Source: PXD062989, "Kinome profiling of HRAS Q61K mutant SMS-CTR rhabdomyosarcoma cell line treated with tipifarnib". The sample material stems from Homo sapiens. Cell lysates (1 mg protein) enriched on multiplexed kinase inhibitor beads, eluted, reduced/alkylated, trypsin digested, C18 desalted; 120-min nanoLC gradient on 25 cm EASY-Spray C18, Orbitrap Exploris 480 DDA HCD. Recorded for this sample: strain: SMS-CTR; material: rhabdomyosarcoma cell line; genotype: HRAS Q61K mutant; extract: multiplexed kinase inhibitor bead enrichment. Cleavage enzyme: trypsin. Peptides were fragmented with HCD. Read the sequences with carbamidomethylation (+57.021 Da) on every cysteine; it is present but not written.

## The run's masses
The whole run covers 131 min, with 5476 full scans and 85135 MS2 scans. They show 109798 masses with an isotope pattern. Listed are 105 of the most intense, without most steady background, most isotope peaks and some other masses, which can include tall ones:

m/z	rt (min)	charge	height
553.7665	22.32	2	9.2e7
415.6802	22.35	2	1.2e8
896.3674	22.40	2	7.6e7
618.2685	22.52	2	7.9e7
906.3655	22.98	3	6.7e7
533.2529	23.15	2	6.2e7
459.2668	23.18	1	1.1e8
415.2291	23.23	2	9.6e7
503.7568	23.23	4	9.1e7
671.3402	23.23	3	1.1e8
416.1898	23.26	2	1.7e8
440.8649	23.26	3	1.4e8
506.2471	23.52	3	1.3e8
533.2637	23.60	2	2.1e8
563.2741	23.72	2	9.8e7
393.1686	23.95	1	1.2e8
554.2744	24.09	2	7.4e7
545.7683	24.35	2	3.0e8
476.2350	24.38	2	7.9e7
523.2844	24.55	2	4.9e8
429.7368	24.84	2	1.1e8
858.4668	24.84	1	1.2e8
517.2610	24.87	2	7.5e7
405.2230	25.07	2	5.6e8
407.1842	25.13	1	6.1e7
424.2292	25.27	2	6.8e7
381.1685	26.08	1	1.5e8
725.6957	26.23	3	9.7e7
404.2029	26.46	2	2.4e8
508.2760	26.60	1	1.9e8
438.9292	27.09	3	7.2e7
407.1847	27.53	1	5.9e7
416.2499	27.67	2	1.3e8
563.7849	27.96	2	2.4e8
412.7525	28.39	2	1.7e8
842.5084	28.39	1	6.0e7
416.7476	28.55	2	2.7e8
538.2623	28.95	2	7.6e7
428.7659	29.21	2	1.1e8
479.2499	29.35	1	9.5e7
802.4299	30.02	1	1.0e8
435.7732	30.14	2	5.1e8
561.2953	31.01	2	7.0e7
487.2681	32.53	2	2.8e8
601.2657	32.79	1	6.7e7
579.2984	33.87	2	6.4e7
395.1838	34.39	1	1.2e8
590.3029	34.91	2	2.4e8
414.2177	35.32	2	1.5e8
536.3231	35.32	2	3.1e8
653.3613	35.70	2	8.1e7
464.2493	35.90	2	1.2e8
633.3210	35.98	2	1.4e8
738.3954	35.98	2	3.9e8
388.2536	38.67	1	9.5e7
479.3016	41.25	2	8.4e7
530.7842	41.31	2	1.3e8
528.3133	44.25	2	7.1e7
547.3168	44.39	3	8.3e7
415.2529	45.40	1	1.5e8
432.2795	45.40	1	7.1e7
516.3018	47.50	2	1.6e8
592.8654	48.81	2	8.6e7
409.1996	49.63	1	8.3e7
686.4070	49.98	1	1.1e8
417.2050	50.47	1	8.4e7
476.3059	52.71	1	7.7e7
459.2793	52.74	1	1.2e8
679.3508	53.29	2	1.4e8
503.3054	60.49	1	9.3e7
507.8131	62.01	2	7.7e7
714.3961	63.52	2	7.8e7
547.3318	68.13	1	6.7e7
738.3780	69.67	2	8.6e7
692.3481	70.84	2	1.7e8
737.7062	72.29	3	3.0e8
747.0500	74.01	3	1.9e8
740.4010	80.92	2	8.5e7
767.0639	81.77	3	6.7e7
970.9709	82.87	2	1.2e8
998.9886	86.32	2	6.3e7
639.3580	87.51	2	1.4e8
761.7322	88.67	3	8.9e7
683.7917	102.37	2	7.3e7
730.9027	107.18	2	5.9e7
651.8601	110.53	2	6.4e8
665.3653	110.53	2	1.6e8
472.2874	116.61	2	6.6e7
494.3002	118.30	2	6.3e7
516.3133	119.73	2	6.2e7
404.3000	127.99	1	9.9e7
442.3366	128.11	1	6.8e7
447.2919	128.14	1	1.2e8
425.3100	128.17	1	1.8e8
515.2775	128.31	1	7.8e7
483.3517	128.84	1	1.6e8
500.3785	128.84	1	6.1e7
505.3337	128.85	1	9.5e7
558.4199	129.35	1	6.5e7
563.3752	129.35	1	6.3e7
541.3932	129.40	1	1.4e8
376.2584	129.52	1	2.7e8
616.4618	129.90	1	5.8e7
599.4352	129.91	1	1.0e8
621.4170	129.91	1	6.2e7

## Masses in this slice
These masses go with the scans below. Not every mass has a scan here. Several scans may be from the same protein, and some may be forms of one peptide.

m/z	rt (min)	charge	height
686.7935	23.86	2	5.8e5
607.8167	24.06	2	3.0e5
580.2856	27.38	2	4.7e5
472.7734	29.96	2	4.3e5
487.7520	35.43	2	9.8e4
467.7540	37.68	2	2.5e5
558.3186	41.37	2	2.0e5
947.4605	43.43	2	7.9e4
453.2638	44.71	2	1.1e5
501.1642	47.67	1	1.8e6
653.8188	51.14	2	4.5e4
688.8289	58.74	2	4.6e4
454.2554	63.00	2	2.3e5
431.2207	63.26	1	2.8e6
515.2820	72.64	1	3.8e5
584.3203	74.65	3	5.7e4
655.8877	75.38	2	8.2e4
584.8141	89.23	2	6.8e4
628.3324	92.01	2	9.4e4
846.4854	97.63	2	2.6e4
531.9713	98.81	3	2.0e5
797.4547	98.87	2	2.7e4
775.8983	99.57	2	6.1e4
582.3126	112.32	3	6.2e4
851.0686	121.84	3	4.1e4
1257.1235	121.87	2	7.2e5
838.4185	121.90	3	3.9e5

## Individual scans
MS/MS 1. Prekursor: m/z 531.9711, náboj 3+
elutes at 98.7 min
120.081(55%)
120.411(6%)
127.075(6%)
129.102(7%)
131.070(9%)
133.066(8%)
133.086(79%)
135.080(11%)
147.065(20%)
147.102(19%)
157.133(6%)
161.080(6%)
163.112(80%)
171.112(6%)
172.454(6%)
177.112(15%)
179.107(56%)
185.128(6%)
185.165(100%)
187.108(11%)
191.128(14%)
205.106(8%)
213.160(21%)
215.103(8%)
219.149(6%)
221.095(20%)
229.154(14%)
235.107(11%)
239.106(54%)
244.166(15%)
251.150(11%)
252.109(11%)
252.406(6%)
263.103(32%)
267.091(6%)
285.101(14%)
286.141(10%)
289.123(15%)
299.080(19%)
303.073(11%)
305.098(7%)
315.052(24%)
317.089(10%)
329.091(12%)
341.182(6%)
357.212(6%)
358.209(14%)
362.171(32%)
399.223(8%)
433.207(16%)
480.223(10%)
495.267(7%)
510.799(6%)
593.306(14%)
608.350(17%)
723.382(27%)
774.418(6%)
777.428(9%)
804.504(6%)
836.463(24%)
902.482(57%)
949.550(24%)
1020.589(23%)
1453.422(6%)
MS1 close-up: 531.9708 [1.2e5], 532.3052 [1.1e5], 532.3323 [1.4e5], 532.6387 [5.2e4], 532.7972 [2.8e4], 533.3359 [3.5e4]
Assignment: LVFDVALLDLHNPK, probability 99%
Ion assignments: imm(F) = 120.081; y1-H2O = 129.102; a2 = 185.165; b2 = 213.160; y2 = 244.166; int. DVA = 286.141; y3-NH3 = 341.182; y3 = 358.209; int. VFD = 362.171; int. DVAL = 399.223; int. FDVA = 433.207; int. DLHN = 480.223; y4 = 495.267; y9++ = 510.799; y5 = 608.350; y6 = 723.382; y7 = 836.463; y8 = 949.550; y9 = 1020.589

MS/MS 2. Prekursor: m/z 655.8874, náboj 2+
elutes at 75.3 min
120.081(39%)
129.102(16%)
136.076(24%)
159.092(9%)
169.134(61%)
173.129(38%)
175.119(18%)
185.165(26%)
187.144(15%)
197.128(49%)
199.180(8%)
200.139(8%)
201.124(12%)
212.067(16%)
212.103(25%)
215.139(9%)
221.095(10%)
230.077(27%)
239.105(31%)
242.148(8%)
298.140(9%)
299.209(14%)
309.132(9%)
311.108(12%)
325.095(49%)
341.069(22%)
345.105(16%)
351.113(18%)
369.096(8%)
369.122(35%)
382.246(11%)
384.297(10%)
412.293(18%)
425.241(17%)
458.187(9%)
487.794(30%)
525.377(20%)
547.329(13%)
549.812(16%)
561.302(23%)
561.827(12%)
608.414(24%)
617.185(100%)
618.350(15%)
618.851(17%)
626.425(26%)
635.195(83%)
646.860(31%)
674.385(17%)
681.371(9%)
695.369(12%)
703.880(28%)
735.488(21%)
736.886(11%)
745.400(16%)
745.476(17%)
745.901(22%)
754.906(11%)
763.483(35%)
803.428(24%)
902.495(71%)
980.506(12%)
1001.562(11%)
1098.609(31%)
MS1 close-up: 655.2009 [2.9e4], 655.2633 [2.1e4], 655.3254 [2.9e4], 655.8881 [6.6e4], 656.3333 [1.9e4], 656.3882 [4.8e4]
Assignment: LVPVVEIGISER, probability 99%
Ion assignments: y1 = 175.119; a2 = 185.165; y10++ = 549.812; y5 = 561.302; y6 = 674.385; y7 = 803.428; y8 = 902.495; y9 = 1001.562; y10 = 1098.609

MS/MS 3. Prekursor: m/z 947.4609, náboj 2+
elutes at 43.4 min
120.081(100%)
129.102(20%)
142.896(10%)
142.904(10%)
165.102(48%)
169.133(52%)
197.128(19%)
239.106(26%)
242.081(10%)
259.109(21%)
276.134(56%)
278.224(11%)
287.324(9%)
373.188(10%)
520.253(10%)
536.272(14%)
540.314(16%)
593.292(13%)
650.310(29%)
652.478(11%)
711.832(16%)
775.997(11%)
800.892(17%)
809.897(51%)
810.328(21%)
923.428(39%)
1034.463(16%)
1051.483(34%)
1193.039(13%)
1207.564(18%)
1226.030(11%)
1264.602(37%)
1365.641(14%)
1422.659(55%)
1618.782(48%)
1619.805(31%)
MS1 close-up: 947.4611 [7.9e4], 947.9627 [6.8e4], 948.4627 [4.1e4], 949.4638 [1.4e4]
Assignment: FQPVGTGGVQLCGGGSTGSK, probability 99%
Ion assignments: imm(F) = 120.081; y1-H2O = 129.102; int. PV-CO = 169.133; int. PV = 197.128; b2-NH3 = 259.109; b2 = 276.134; b3 = 373.188; y6 = 536.272; y7 = 593.292; y8 = 650.310; y16++ = 711.832; y18-H2O++ = 800.892; y18++ = 809.897; y9 = 810.328; y10 = 923.428; y11-NH3 = 1034.463; y11 = 1051.483; y13 = 1207.564; y14 = 1264.602; y15 = 1365.641; y16 = 1422.659; y18 = 1618.782

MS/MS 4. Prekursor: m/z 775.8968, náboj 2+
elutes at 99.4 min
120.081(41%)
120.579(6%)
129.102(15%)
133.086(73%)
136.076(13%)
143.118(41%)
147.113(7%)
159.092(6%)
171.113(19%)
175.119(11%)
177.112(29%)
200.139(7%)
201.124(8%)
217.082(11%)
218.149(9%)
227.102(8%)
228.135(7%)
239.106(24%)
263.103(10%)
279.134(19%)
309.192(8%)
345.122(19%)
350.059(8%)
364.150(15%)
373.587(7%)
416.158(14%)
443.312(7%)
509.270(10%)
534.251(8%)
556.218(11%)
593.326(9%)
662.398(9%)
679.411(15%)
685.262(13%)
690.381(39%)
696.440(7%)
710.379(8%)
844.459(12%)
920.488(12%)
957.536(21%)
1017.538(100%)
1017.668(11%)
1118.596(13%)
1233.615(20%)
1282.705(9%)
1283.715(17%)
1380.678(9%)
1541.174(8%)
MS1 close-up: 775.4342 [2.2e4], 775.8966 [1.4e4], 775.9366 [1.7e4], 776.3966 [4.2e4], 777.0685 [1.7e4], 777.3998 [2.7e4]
Assignment: AVFDTPEEAFGVLR, probability 99%
Ion assignments: imm(F) = 120.081; a2 = 143.118; b2 = 171.113; y1 = 175.119; int. FDT = 364.150; y9++ = 509.270; b5 = 534.251; y6 = 662.398; y8 = 920.488; y9 = 1017.538; y10 = 1118.596; y11 = 1233.615; y12 = 1380.678

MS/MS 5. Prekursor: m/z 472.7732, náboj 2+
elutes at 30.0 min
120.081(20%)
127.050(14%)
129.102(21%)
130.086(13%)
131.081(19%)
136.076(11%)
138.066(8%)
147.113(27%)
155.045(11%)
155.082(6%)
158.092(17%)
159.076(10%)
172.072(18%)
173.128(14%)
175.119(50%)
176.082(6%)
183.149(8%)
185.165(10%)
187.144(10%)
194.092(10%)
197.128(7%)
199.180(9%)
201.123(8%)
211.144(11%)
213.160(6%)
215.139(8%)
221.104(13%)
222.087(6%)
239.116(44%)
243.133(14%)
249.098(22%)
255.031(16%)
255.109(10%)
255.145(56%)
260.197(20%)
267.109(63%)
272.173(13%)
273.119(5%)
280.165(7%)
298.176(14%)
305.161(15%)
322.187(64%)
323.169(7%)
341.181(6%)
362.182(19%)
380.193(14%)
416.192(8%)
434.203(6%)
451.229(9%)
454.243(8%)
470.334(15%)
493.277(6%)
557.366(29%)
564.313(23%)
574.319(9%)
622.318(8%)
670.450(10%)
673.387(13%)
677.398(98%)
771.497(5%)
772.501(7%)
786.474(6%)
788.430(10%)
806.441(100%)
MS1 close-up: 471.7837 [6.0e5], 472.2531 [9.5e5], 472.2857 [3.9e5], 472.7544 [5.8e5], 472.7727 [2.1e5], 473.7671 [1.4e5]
Assignment: SALVQDLAK, probability 75%; else GTNEIVAIK, probability 5%; else other, probability 20%
Ion assignments for the leading candidate: y1-H2O = 129.102; y1-NH3 = 130.086; a2 = 131.081; y1 = 147.113; b2 = 159.076; y2-NH3 = 201.123; y5 = 574.319; y6 = 673.387; y7 = 786.474

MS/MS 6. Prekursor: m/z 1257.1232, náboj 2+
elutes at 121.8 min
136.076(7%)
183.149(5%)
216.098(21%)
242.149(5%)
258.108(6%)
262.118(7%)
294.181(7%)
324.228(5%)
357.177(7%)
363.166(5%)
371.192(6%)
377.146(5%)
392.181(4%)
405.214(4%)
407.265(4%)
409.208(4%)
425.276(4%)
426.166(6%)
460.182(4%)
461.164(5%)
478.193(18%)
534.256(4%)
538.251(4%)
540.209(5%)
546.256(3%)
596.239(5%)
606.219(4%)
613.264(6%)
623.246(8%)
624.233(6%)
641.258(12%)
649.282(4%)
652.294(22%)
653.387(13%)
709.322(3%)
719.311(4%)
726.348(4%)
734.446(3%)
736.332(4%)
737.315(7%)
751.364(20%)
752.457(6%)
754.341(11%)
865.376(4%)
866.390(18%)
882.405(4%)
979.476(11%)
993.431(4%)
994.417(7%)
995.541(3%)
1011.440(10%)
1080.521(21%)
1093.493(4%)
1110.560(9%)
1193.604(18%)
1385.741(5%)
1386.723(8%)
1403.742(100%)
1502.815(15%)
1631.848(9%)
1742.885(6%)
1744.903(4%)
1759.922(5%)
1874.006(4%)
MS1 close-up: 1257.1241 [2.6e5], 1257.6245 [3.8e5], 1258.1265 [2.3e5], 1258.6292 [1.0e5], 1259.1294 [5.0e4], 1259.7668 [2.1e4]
Assignment: TNFDYLQEVPILTLDVNEDFK, probability 99%
Ion assignments: imm(Y) = 136.076; b2 = 216.098; int. LQ = 242.149; int. QE = 258.108; int. NF = 262.118; y2 = 294.181; int. PIL = 324.228; int. QEV = 357.177; b3 = 363.166; int. LQE = 371.192; int. NFD = 377.146; y3-NH3 = 392.181; int. YLQ = 405.214; y3 = 409.208; int. PILT = 425.276; int. FDY = 426.166; b4-H2O = 460.182; b4-NH3 = 461.164; b4 = 478.193; int. YLQE = 534.256; y4 = 538.251; int. NFDY = 540.209; a5 = 613.264; b5-H2O = 623.246; b5-NH3 = 624.233; b5 = 641.258; y5 = 652.294; int. PILTLD = 653.387; a6 = 726.348; b6-H2O = 736.332; b6-NH3 = 737.315; y6 = 751.364; b6 = 754.341; b7-NH3 = 865.376; y7 = 866.390; b7 = 882.405; y8 = 979.476; b8-H2O = 993.431; b8-NH3 = 994.417; b8 = 1011.440; y9 = 1080.521; b9-NH3 = 1093.493; y10 = 1193.604; y12-H2O = 1385.741; y12-NH3 = 1386.723; y12 = 1403.742; y13 = 1502.815; y14 = 1631.848; y15-NH3 = 1742.885; y15 = 1759.922

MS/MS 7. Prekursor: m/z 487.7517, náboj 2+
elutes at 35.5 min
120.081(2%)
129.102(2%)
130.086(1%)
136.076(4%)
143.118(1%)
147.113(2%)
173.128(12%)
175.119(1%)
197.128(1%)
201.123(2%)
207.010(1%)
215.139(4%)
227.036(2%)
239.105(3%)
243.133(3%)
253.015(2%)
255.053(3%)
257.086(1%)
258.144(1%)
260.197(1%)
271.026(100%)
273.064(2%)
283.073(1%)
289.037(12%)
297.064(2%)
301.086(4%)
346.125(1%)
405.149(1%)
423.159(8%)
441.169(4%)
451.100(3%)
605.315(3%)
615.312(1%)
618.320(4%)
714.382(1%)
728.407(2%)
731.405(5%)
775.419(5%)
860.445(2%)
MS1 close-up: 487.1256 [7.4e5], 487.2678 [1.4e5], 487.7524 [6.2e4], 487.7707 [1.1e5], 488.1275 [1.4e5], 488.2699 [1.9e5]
Assignment: YPVGYFTK, probability 75%; else other, probability 25%
Ion assignments: imm(F) = 120.081; y1-H2O = 129.102; y1-NH3 = 130.086; imm(Y) = 136.076; y1 = 147.113; y5 = 615.312; y6 = 714.382

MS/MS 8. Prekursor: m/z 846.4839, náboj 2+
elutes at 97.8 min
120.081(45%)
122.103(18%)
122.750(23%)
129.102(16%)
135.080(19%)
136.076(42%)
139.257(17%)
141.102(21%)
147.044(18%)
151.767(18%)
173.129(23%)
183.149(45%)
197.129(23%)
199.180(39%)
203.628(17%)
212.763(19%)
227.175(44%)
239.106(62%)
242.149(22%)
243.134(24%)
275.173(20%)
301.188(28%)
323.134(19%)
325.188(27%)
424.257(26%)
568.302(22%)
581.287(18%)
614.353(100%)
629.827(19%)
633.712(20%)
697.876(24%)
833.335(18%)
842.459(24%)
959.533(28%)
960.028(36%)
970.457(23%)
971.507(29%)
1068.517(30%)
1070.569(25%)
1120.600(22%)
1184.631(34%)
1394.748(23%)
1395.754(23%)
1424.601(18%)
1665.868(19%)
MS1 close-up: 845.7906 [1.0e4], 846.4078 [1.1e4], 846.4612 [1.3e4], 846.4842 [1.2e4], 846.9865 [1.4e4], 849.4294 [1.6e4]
Assignment: LLAPLNVELDPEIQK, probability 99%
Ion assignments: y1-H2O = 129.102; a2 = 199.180; b2 = 227.175; y2 = 275.173; int. PLN = 325.188; int. PLNV = 424.257; y5 = 614.353; y12++ = 697.876; y7 = 842.459; y8 = 971.507; y9 = 1070.569; y10 = 1184.631; y12 = 1394.748; y12 iso1 = 1395.754

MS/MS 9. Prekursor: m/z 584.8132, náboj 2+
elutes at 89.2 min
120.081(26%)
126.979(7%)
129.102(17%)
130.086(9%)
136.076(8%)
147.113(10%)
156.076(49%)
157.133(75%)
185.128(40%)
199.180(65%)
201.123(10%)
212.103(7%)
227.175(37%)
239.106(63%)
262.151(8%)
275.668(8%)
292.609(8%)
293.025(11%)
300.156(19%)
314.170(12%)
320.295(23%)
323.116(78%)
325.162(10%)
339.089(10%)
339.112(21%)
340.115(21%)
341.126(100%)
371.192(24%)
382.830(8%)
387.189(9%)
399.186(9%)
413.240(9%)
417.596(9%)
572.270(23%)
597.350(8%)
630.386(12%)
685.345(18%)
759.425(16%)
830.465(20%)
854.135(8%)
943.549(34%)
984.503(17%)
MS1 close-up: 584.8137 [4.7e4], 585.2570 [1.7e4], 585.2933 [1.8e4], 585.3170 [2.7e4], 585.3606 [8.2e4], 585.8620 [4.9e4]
Assignment: ALADILSESLH, probability 99%
Ion assignments: y1 = 156.076; a2 = 157.133; b2 = 185.128; int. LAD = 300.156; b4 = 371.192; int. LADI = 413.240; y5 = 572.270; b6 = 597.350; y6 = 685.345; y9 = 984.503

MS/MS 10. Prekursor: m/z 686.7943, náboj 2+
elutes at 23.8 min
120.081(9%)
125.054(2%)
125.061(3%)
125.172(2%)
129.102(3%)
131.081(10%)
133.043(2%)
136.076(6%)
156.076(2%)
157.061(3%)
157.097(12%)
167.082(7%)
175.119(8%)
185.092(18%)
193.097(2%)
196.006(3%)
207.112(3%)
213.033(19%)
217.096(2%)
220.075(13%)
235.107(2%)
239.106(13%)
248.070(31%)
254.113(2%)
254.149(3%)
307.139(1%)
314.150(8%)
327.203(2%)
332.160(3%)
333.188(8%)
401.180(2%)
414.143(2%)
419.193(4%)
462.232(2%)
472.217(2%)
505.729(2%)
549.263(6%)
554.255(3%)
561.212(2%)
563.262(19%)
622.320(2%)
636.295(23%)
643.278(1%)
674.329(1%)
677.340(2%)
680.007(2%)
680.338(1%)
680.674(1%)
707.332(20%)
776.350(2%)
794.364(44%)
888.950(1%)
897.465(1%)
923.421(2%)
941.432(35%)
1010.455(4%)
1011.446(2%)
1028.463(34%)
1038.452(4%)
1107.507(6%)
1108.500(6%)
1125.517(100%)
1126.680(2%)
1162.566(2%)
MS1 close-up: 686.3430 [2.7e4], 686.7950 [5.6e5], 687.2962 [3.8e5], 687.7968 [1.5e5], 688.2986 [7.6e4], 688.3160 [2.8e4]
Assignment: SCPSFSASSEGTR, probability 99%
Ion assignments: imm(F) = 120.081; imm(C(cam)) = 133.043; int. PS-CO = 157.097; int. PS-H2O = 167.082; y1 = 175.119; int. PS = 185.092; int. SF-CO = 207.112; int. SF-H2O = 217.096; a2 = 220.075; int. SF = 235.107; b2 = 248.070; int. PSF-H2O = 314.150; int. PSF = 332.160; y3 = 333.188; b4-H2O = 414.143; int. PSFS = 419.193; y4 = 462.232; y10-H2O++ = 505.729; y5 = 549.263; y11-H2O++ = 554.255; b5-H2O = 561.212; y11++ = 563.262; y6 = 636.295; y12++ = 643.278; y7 = 707.332; y8-H2O = 776.350; y8 = 794.364; y9-H2O = 923.421; y9 = 941.432; y10-H2O = 1010.455; y10-NH3 = 1011.446; y10 = 1028.463; y11-H2O = 1107.507; y11-NH3 = 1108.500; y11 = 1125.517

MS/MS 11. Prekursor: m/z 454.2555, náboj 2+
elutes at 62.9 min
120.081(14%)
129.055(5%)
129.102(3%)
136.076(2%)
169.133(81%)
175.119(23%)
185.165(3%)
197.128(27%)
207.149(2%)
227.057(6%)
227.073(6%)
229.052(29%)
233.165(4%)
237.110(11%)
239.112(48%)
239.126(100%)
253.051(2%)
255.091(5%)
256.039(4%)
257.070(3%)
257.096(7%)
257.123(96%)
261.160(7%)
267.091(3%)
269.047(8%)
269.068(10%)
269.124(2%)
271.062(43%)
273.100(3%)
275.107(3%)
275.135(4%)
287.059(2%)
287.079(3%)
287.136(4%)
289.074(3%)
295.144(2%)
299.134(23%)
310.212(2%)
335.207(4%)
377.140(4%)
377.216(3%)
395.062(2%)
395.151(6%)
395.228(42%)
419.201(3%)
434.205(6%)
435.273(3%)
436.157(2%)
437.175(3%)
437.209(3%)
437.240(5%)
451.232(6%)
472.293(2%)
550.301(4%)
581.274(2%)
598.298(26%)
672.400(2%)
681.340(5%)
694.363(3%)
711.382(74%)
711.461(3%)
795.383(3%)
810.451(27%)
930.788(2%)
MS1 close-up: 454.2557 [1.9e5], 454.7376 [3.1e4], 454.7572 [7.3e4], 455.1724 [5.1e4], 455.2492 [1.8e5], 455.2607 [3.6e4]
Assignment: PVLFFER, probability 98%
Ion assignments: imm(F) = 120.081; a2 = 169.133; y1 = 175.119; b2 = 197.128; y2-NH3 = 287.136; b3 = 310.212; y3-NH3 = 434.205; y3 = 451.232; y4-NH3 = 581.274; y4 = 598.298; y5 = 711.382; y6 = 810.451

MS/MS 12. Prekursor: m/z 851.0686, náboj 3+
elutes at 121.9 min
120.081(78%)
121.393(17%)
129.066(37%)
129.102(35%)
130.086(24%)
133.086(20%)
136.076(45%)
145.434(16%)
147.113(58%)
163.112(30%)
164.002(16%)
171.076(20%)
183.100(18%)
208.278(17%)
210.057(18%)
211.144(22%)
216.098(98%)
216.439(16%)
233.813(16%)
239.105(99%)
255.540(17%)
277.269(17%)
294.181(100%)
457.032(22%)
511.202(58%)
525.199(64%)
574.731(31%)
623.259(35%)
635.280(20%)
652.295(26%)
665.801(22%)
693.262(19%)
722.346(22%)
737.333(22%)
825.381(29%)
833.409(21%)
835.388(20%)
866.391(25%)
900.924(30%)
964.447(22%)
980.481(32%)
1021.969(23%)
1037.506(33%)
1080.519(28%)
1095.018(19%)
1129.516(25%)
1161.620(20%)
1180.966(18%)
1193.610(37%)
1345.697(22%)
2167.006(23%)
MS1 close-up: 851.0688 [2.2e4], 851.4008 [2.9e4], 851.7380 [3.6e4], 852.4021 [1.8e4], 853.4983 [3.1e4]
Compared with scan 6, the neutral mass is about 37.95 Da heavier. Recurring here: that scan's b2, y2, y5, y7, y9 and y10.
Assignment: TNFDYLQEVPILTLDVNEDFK + a calcium ion in place of two protons (+37.947 Da) (site open), probability 90%
Ion assignments: imm(F) = 120.081; y1-H2O = 129.102; y1-NH3 = 130.086; imm(Y) = 136.076; y1 = 147.113; b2 = 216.098; y2 = 294.181; y5 = 652.295; y7 = 866.391; y17++ = 1037.506; y9 = 1080.519; y18++ = 1095.018; y10 = 1193.610

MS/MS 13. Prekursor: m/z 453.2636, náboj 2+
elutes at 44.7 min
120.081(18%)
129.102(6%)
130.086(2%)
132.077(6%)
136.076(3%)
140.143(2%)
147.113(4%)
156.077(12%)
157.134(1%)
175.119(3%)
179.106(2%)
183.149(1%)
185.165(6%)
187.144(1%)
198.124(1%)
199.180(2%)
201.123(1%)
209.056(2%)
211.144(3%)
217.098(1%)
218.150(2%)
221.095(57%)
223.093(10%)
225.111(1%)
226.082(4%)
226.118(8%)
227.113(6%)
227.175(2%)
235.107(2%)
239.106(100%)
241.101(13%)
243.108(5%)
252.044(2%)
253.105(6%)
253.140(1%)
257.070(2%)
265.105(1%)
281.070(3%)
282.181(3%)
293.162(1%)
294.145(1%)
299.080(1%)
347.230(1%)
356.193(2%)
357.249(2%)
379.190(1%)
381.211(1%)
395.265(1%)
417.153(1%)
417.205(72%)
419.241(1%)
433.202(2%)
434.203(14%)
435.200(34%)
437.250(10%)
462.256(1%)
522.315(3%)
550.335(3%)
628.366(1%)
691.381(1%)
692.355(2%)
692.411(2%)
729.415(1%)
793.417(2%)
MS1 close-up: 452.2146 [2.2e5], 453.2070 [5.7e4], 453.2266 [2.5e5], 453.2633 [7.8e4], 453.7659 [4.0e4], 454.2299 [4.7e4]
Assignment: NQLLPLAH, probability 60%; else other, probability 40%
Ion assignments: y1 = 156.077; b2-NH3 = 226.082; y2 = 227.113; b2 = 243.108; b3 = 356.193; y4-H2O = 419.241; y4 = 437.250; y5 = 550.335

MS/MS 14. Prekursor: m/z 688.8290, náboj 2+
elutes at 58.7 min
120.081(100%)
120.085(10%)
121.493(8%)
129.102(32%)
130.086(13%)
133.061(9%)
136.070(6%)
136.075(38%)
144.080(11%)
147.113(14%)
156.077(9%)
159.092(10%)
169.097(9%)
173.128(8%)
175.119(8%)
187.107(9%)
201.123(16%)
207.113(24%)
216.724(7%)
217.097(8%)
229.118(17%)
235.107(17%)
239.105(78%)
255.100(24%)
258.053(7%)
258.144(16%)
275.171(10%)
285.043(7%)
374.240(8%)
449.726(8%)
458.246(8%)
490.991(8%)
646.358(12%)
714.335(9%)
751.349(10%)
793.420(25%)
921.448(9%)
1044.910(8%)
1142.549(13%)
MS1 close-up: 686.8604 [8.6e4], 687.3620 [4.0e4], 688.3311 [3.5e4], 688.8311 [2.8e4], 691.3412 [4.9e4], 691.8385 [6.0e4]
Assignment: FSDSFFNSAVQK, probability 99%
Ion assignments: imm(F) = 120.081; y1-H2O = 129.102; y1-NH3 = 130.086; y1 = 147.113; a2 = 207.113; b2-H2O = 217.097; b2 = 235.107; y2-NH3 = 258.144; y2 = 275.171; y3 = 374.240; y6 = 646.358; y7 = 793.420; y10 = 1142.549

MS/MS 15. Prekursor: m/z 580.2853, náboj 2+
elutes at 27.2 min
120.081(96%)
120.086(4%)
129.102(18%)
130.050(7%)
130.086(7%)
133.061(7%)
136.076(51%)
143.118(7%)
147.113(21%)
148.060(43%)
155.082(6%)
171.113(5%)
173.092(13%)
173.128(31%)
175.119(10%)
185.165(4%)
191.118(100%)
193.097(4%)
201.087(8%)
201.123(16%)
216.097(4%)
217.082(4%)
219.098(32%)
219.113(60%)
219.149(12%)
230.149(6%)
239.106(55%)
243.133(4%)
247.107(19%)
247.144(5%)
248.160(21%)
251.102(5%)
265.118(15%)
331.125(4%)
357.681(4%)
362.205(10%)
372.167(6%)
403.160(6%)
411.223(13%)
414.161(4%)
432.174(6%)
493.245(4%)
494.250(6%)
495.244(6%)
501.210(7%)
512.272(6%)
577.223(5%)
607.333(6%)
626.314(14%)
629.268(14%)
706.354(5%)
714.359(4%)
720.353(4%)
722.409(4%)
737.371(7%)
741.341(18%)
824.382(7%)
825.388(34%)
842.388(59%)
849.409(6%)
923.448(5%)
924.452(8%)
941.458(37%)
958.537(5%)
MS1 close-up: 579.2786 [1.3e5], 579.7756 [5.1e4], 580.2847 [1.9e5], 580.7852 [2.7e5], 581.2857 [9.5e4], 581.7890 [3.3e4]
Assignment: AFVTDNTYTK, probability 99%
Ion assignments: imm(F) = 120.081; y1-H2O = 129.102; y1-NH3 = 130.086; imm(Y) = 136.076; y1 = 147.113; int. VT-CO = 173.128; a2 = 191.118; int. VT = 201.123; int. NT = 216.097; int. TD = 217.082; b2 = 219.113; int. FV-CO = 219.149; y2-H2O = 230.149; int. TY-H2O = 247.107; int. FV = 247.144; y2 = 248.160; int. TY = 265.118; int. TDN = 331.125; y3 = 411.223; int. TDNT = 432.174; y4-NH3 = 495.244; y4 = 512.272; y5 = 626.314; y6 = 741.341; y7-H2O = 824.382; y7 = 842.388; y8-H2O = 923.448; y8 = 941.458

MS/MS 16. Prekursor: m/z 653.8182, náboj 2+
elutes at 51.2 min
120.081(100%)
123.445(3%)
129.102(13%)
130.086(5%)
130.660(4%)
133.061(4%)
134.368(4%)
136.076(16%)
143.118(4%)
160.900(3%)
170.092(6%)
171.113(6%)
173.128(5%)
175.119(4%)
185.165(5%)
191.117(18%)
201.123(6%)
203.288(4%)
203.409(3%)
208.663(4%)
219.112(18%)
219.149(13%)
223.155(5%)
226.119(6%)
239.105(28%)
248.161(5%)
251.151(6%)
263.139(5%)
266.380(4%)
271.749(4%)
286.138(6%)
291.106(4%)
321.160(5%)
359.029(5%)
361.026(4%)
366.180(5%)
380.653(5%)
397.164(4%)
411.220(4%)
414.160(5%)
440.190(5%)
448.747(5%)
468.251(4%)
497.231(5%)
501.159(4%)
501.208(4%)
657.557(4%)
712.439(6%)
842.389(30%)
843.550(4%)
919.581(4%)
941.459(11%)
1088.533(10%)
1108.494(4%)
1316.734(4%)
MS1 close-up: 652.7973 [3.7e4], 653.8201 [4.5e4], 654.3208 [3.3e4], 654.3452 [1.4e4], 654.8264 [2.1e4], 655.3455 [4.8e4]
Compared with scan 15, this peptide measures about 147.07 Da heavier. The peaks in common include that scan's y2, y3, y7 and y8. Moved by the same mass: that scan's b2 to 366.180 (b3 here).
Assignment: FAFVTDNTYTK, probability 99%
Ion assignments: imm(F) = 120.081; y1-H2O = 129.102; y1-NH3 = 130.086; imm(Y) = 136.076; int. VT-CO = 173.128; a2 = 191.117; int. VT = 201.123; b2 = 219.112; y2 = 248.161; b3 = 366.180; y3 = 411.220; y7 = 842.389; y8 = 941.459; y9 = 1088.533

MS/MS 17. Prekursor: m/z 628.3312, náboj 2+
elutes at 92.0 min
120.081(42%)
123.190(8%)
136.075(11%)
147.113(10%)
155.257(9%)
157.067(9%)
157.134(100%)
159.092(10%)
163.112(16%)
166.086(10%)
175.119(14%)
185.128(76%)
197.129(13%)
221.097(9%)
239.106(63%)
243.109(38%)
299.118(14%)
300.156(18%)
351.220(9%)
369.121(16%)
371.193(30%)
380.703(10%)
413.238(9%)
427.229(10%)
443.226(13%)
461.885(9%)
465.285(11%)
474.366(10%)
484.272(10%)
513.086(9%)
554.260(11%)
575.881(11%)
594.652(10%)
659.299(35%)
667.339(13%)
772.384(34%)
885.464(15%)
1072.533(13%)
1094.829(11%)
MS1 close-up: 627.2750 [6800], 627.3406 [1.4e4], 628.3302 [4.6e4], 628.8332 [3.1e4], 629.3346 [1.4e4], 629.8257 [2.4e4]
Compared with scan 9, the neutral mass is about 87.04 Da heavier. Shared peaks include that scan's b2 and b4. Moved by the same mass: scan 9's y1 to 243.109 (y2 here), y5 to 659.299 (y6 here), y6 to 772.384 (y7 here).
Assignment: ALADILSESLHS, probability 98%
Ion assignments: a2 = 157.134; b2 = 185.128; y2 = 243.109; int. LAD = 300.156; b4 = 371.193; int. LADI = 413.238; y4 = 443.226; b5 = 484.272; y5-H2O = 554.260; y6 = 659.299; y7 = 772.384; y8 = 885.464

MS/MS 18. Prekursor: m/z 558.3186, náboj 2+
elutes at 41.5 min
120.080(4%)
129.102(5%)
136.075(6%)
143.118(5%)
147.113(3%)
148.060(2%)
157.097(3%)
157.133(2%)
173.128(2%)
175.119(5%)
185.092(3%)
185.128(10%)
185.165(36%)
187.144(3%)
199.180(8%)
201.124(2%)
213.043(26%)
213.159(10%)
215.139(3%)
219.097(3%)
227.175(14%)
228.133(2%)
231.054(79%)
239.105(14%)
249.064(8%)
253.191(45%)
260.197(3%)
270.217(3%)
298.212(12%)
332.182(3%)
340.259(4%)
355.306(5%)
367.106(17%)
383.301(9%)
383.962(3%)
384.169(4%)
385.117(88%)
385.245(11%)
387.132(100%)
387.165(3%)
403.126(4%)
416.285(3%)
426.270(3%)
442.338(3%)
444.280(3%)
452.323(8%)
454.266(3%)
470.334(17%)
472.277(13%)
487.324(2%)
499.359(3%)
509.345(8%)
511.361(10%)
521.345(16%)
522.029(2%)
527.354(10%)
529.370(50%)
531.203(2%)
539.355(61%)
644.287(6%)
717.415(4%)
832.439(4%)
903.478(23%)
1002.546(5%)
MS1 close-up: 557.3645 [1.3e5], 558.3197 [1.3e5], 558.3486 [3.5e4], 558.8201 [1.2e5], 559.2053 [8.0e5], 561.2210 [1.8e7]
Assignment: IVADTENLLK, probability 90%
Ion assignments: y1-H2O = 129.102; y1 = 147.113; a2 = 185.165; b2 = 213.159; y2 = 260.197; y4 = 487.324; y6 = 717.415; y7 = 832.439; y8 = 903.478; y9 = 1002.546

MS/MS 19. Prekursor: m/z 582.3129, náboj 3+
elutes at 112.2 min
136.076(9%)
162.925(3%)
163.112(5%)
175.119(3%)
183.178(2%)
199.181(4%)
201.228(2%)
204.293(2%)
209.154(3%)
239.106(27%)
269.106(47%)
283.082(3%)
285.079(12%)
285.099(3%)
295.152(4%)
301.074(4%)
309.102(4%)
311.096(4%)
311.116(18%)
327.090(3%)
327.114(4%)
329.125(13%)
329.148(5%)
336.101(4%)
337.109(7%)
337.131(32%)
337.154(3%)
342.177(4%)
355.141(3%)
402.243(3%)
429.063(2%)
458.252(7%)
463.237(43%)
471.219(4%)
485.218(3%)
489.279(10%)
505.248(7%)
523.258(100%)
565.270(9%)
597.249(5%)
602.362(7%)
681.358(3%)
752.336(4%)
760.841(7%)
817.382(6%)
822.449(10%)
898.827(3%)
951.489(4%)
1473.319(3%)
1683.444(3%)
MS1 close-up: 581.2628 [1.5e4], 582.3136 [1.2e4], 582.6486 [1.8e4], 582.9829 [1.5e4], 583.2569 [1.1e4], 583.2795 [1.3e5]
Assignment: NNLEPILEGYISNLR, probability 90%
Ion assignments: imm(Y) = 136.076; y1 = 175.119; b3 = 342.177; y3 = 402.243; b4 = 471.219; y4 = 489.279; y5 = 602.362; b6 = 681.358; y7 = 822.449; y8 = 951.489

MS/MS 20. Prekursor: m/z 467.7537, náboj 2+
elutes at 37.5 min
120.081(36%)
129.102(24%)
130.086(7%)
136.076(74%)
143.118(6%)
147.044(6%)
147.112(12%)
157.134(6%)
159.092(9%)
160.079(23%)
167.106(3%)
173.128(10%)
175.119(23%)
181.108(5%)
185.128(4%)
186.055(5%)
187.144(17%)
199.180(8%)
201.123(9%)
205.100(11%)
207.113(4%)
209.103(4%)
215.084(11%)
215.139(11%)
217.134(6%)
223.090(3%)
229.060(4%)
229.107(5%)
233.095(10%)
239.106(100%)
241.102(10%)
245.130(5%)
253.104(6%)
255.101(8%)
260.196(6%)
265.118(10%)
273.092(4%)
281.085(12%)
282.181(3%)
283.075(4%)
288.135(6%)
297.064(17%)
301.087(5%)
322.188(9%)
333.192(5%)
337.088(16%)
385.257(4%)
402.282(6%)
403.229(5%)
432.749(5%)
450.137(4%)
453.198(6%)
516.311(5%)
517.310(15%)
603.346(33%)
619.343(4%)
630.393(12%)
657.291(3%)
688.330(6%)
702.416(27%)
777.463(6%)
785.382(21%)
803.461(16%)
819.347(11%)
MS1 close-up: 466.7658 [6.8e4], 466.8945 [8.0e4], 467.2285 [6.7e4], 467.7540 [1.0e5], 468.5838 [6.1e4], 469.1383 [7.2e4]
Assignment: MTVSIIDR, probability 99%
Ion assignments: y1 = 175.119; a2 = 205.100; b2-H2O = 215.084; b2 = 233.095; y3 = 403.229; y4 = 516.311; y5 = 603.346; y6 = 702.416; y7 = 803.461

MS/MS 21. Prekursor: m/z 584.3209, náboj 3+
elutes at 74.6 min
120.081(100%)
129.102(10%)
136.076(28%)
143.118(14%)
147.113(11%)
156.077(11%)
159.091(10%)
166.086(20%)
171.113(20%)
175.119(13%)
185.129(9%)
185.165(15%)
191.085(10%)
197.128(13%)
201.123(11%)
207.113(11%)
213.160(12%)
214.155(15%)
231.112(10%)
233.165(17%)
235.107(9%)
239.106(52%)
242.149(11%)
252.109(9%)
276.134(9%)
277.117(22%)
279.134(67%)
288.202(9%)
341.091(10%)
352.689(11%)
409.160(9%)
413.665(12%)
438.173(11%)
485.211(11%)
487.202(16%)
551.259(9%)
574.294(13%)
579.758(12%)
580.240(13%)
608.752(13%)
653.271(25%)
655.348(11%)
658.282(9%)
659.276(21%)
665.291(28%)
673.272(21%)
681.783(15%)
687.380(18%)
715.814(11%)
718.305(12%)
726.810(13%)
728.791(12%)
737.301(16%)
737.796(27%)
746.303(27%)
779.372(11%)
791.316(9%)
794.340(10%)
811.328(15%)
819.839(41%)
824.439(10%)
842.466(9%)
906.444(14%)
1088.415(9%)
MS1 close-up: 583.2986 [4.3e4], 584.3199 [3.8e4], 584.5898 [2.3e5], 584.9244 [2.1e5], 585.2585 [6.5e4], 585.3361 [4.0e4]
Assignment: QLISSLADVHIEVGNR, probability 90%
Ion assignments: y1 = 175.119; a2 = 214.155; b2 = 242.149; y5-NH3++ = 279.134; y5 = 574.294; y12++ = 655.348; y6 = 687.380; y7 = 824.439

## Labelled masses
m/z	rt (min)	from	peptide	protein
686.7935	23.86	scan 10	SCPSFSASSEGTR	DCK
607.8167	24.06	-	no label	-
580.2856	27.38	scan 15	AFVTDNTYTK	CCNB1
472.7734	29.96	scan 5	SALVQDLAK (uncertain)	CCNB1, if the peptide is right
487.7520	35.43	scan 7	YPVGYFTK (uncertain)	CDSN, a contaminant, if the peptide is right
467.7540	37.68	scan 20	MTVSIIDR	CCNB1
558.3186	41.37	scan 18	IVADTENLLK	DDOST
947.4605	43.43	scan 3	FQPVGTGGVQLCGGGSTGSK	CDSN, a contaminant
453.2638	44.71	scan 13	NQLLPLAH (uncertain)	TTI1, if the peptide is right
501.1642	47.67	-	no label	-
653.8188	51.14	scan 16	FAFVTDNTYTK	CCNB1
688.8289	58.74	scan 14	FSDSFFNSAVQK	DDOST
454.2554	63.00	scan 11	PVLFFER	DCK
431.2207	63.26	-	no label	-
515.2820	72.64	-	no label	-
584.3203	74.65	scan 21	QLISSLADVHIEVGNR	BTAF1
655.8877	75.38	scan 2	LVPVVEIGISER	INCENP
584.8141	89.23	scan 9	ALADILSESLH	TTI1
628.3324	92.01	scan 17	ALADILSESLHS	TTI1
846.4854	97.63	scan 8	LLAPLNVELDPEIQK	KRT73 (or a close relative), a contaminant
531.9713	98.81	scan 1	LVFDVALLDLHNPK	FKBP9
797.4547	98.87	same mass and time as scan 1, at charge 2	LVFDVALLDLHNPK	FKBP9
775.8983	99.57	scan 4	AVFDTPEEAFGVLR	TTI1
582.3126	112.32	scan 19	NNLEPILEGYISNLR	KRT73 (or a close relative), a contaminant
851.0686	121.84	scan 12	TNFDYLQEVPILTLDVNEDFK with a calcium ion in place of two protons (+37.947 Da) (unlocalised)	DCK
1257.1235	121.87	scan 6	TNFDYLQEVPILTLDVNEDFK	DCK
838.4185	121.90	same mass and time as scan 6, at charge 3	TNFDYLQEVPILTLDVNEDFK	DCK

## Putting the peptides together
- Scans 4, 9 and 17: 3 peptides of TELO2-interacting protein 1 homolog (TTI1, O43156). These scans cover residues 2-15 and 369-380 of its 1089 residues. Scan 13 may belong here too.
- Scans 6, 10, 11 and 12: 3 peptides of Deoxycytidine kinase (DCK, P27707). These scans cover residues 8-20, 122-128 and 223-243 of its 260 residues.
- Scans 8 and 19: 2 peptides of Keratin, type II cytoskeletal 73 (KRT73, Q86Y46), a common contaminant. These scans cover residues 113-127 and 177-191 of its 540 residues. Each could also come from a close relative.
- Scans 14 and 18: 2 peptides of Dolichyl-diphosphooligosaccharide--protein glycosyltransferase 48 kDa subunit (DDOST, P39656). These scans cover residues 173-182 and 264-275 of its 456 residues.
- Scans 15, 16 and 20: 3 peptides of G2/mitotic-specific cyclin-B1 (CCNB1, P14635). These scans cover residues 225-232 and 269-279 of its 433 residues. Scan 5 may belong here too.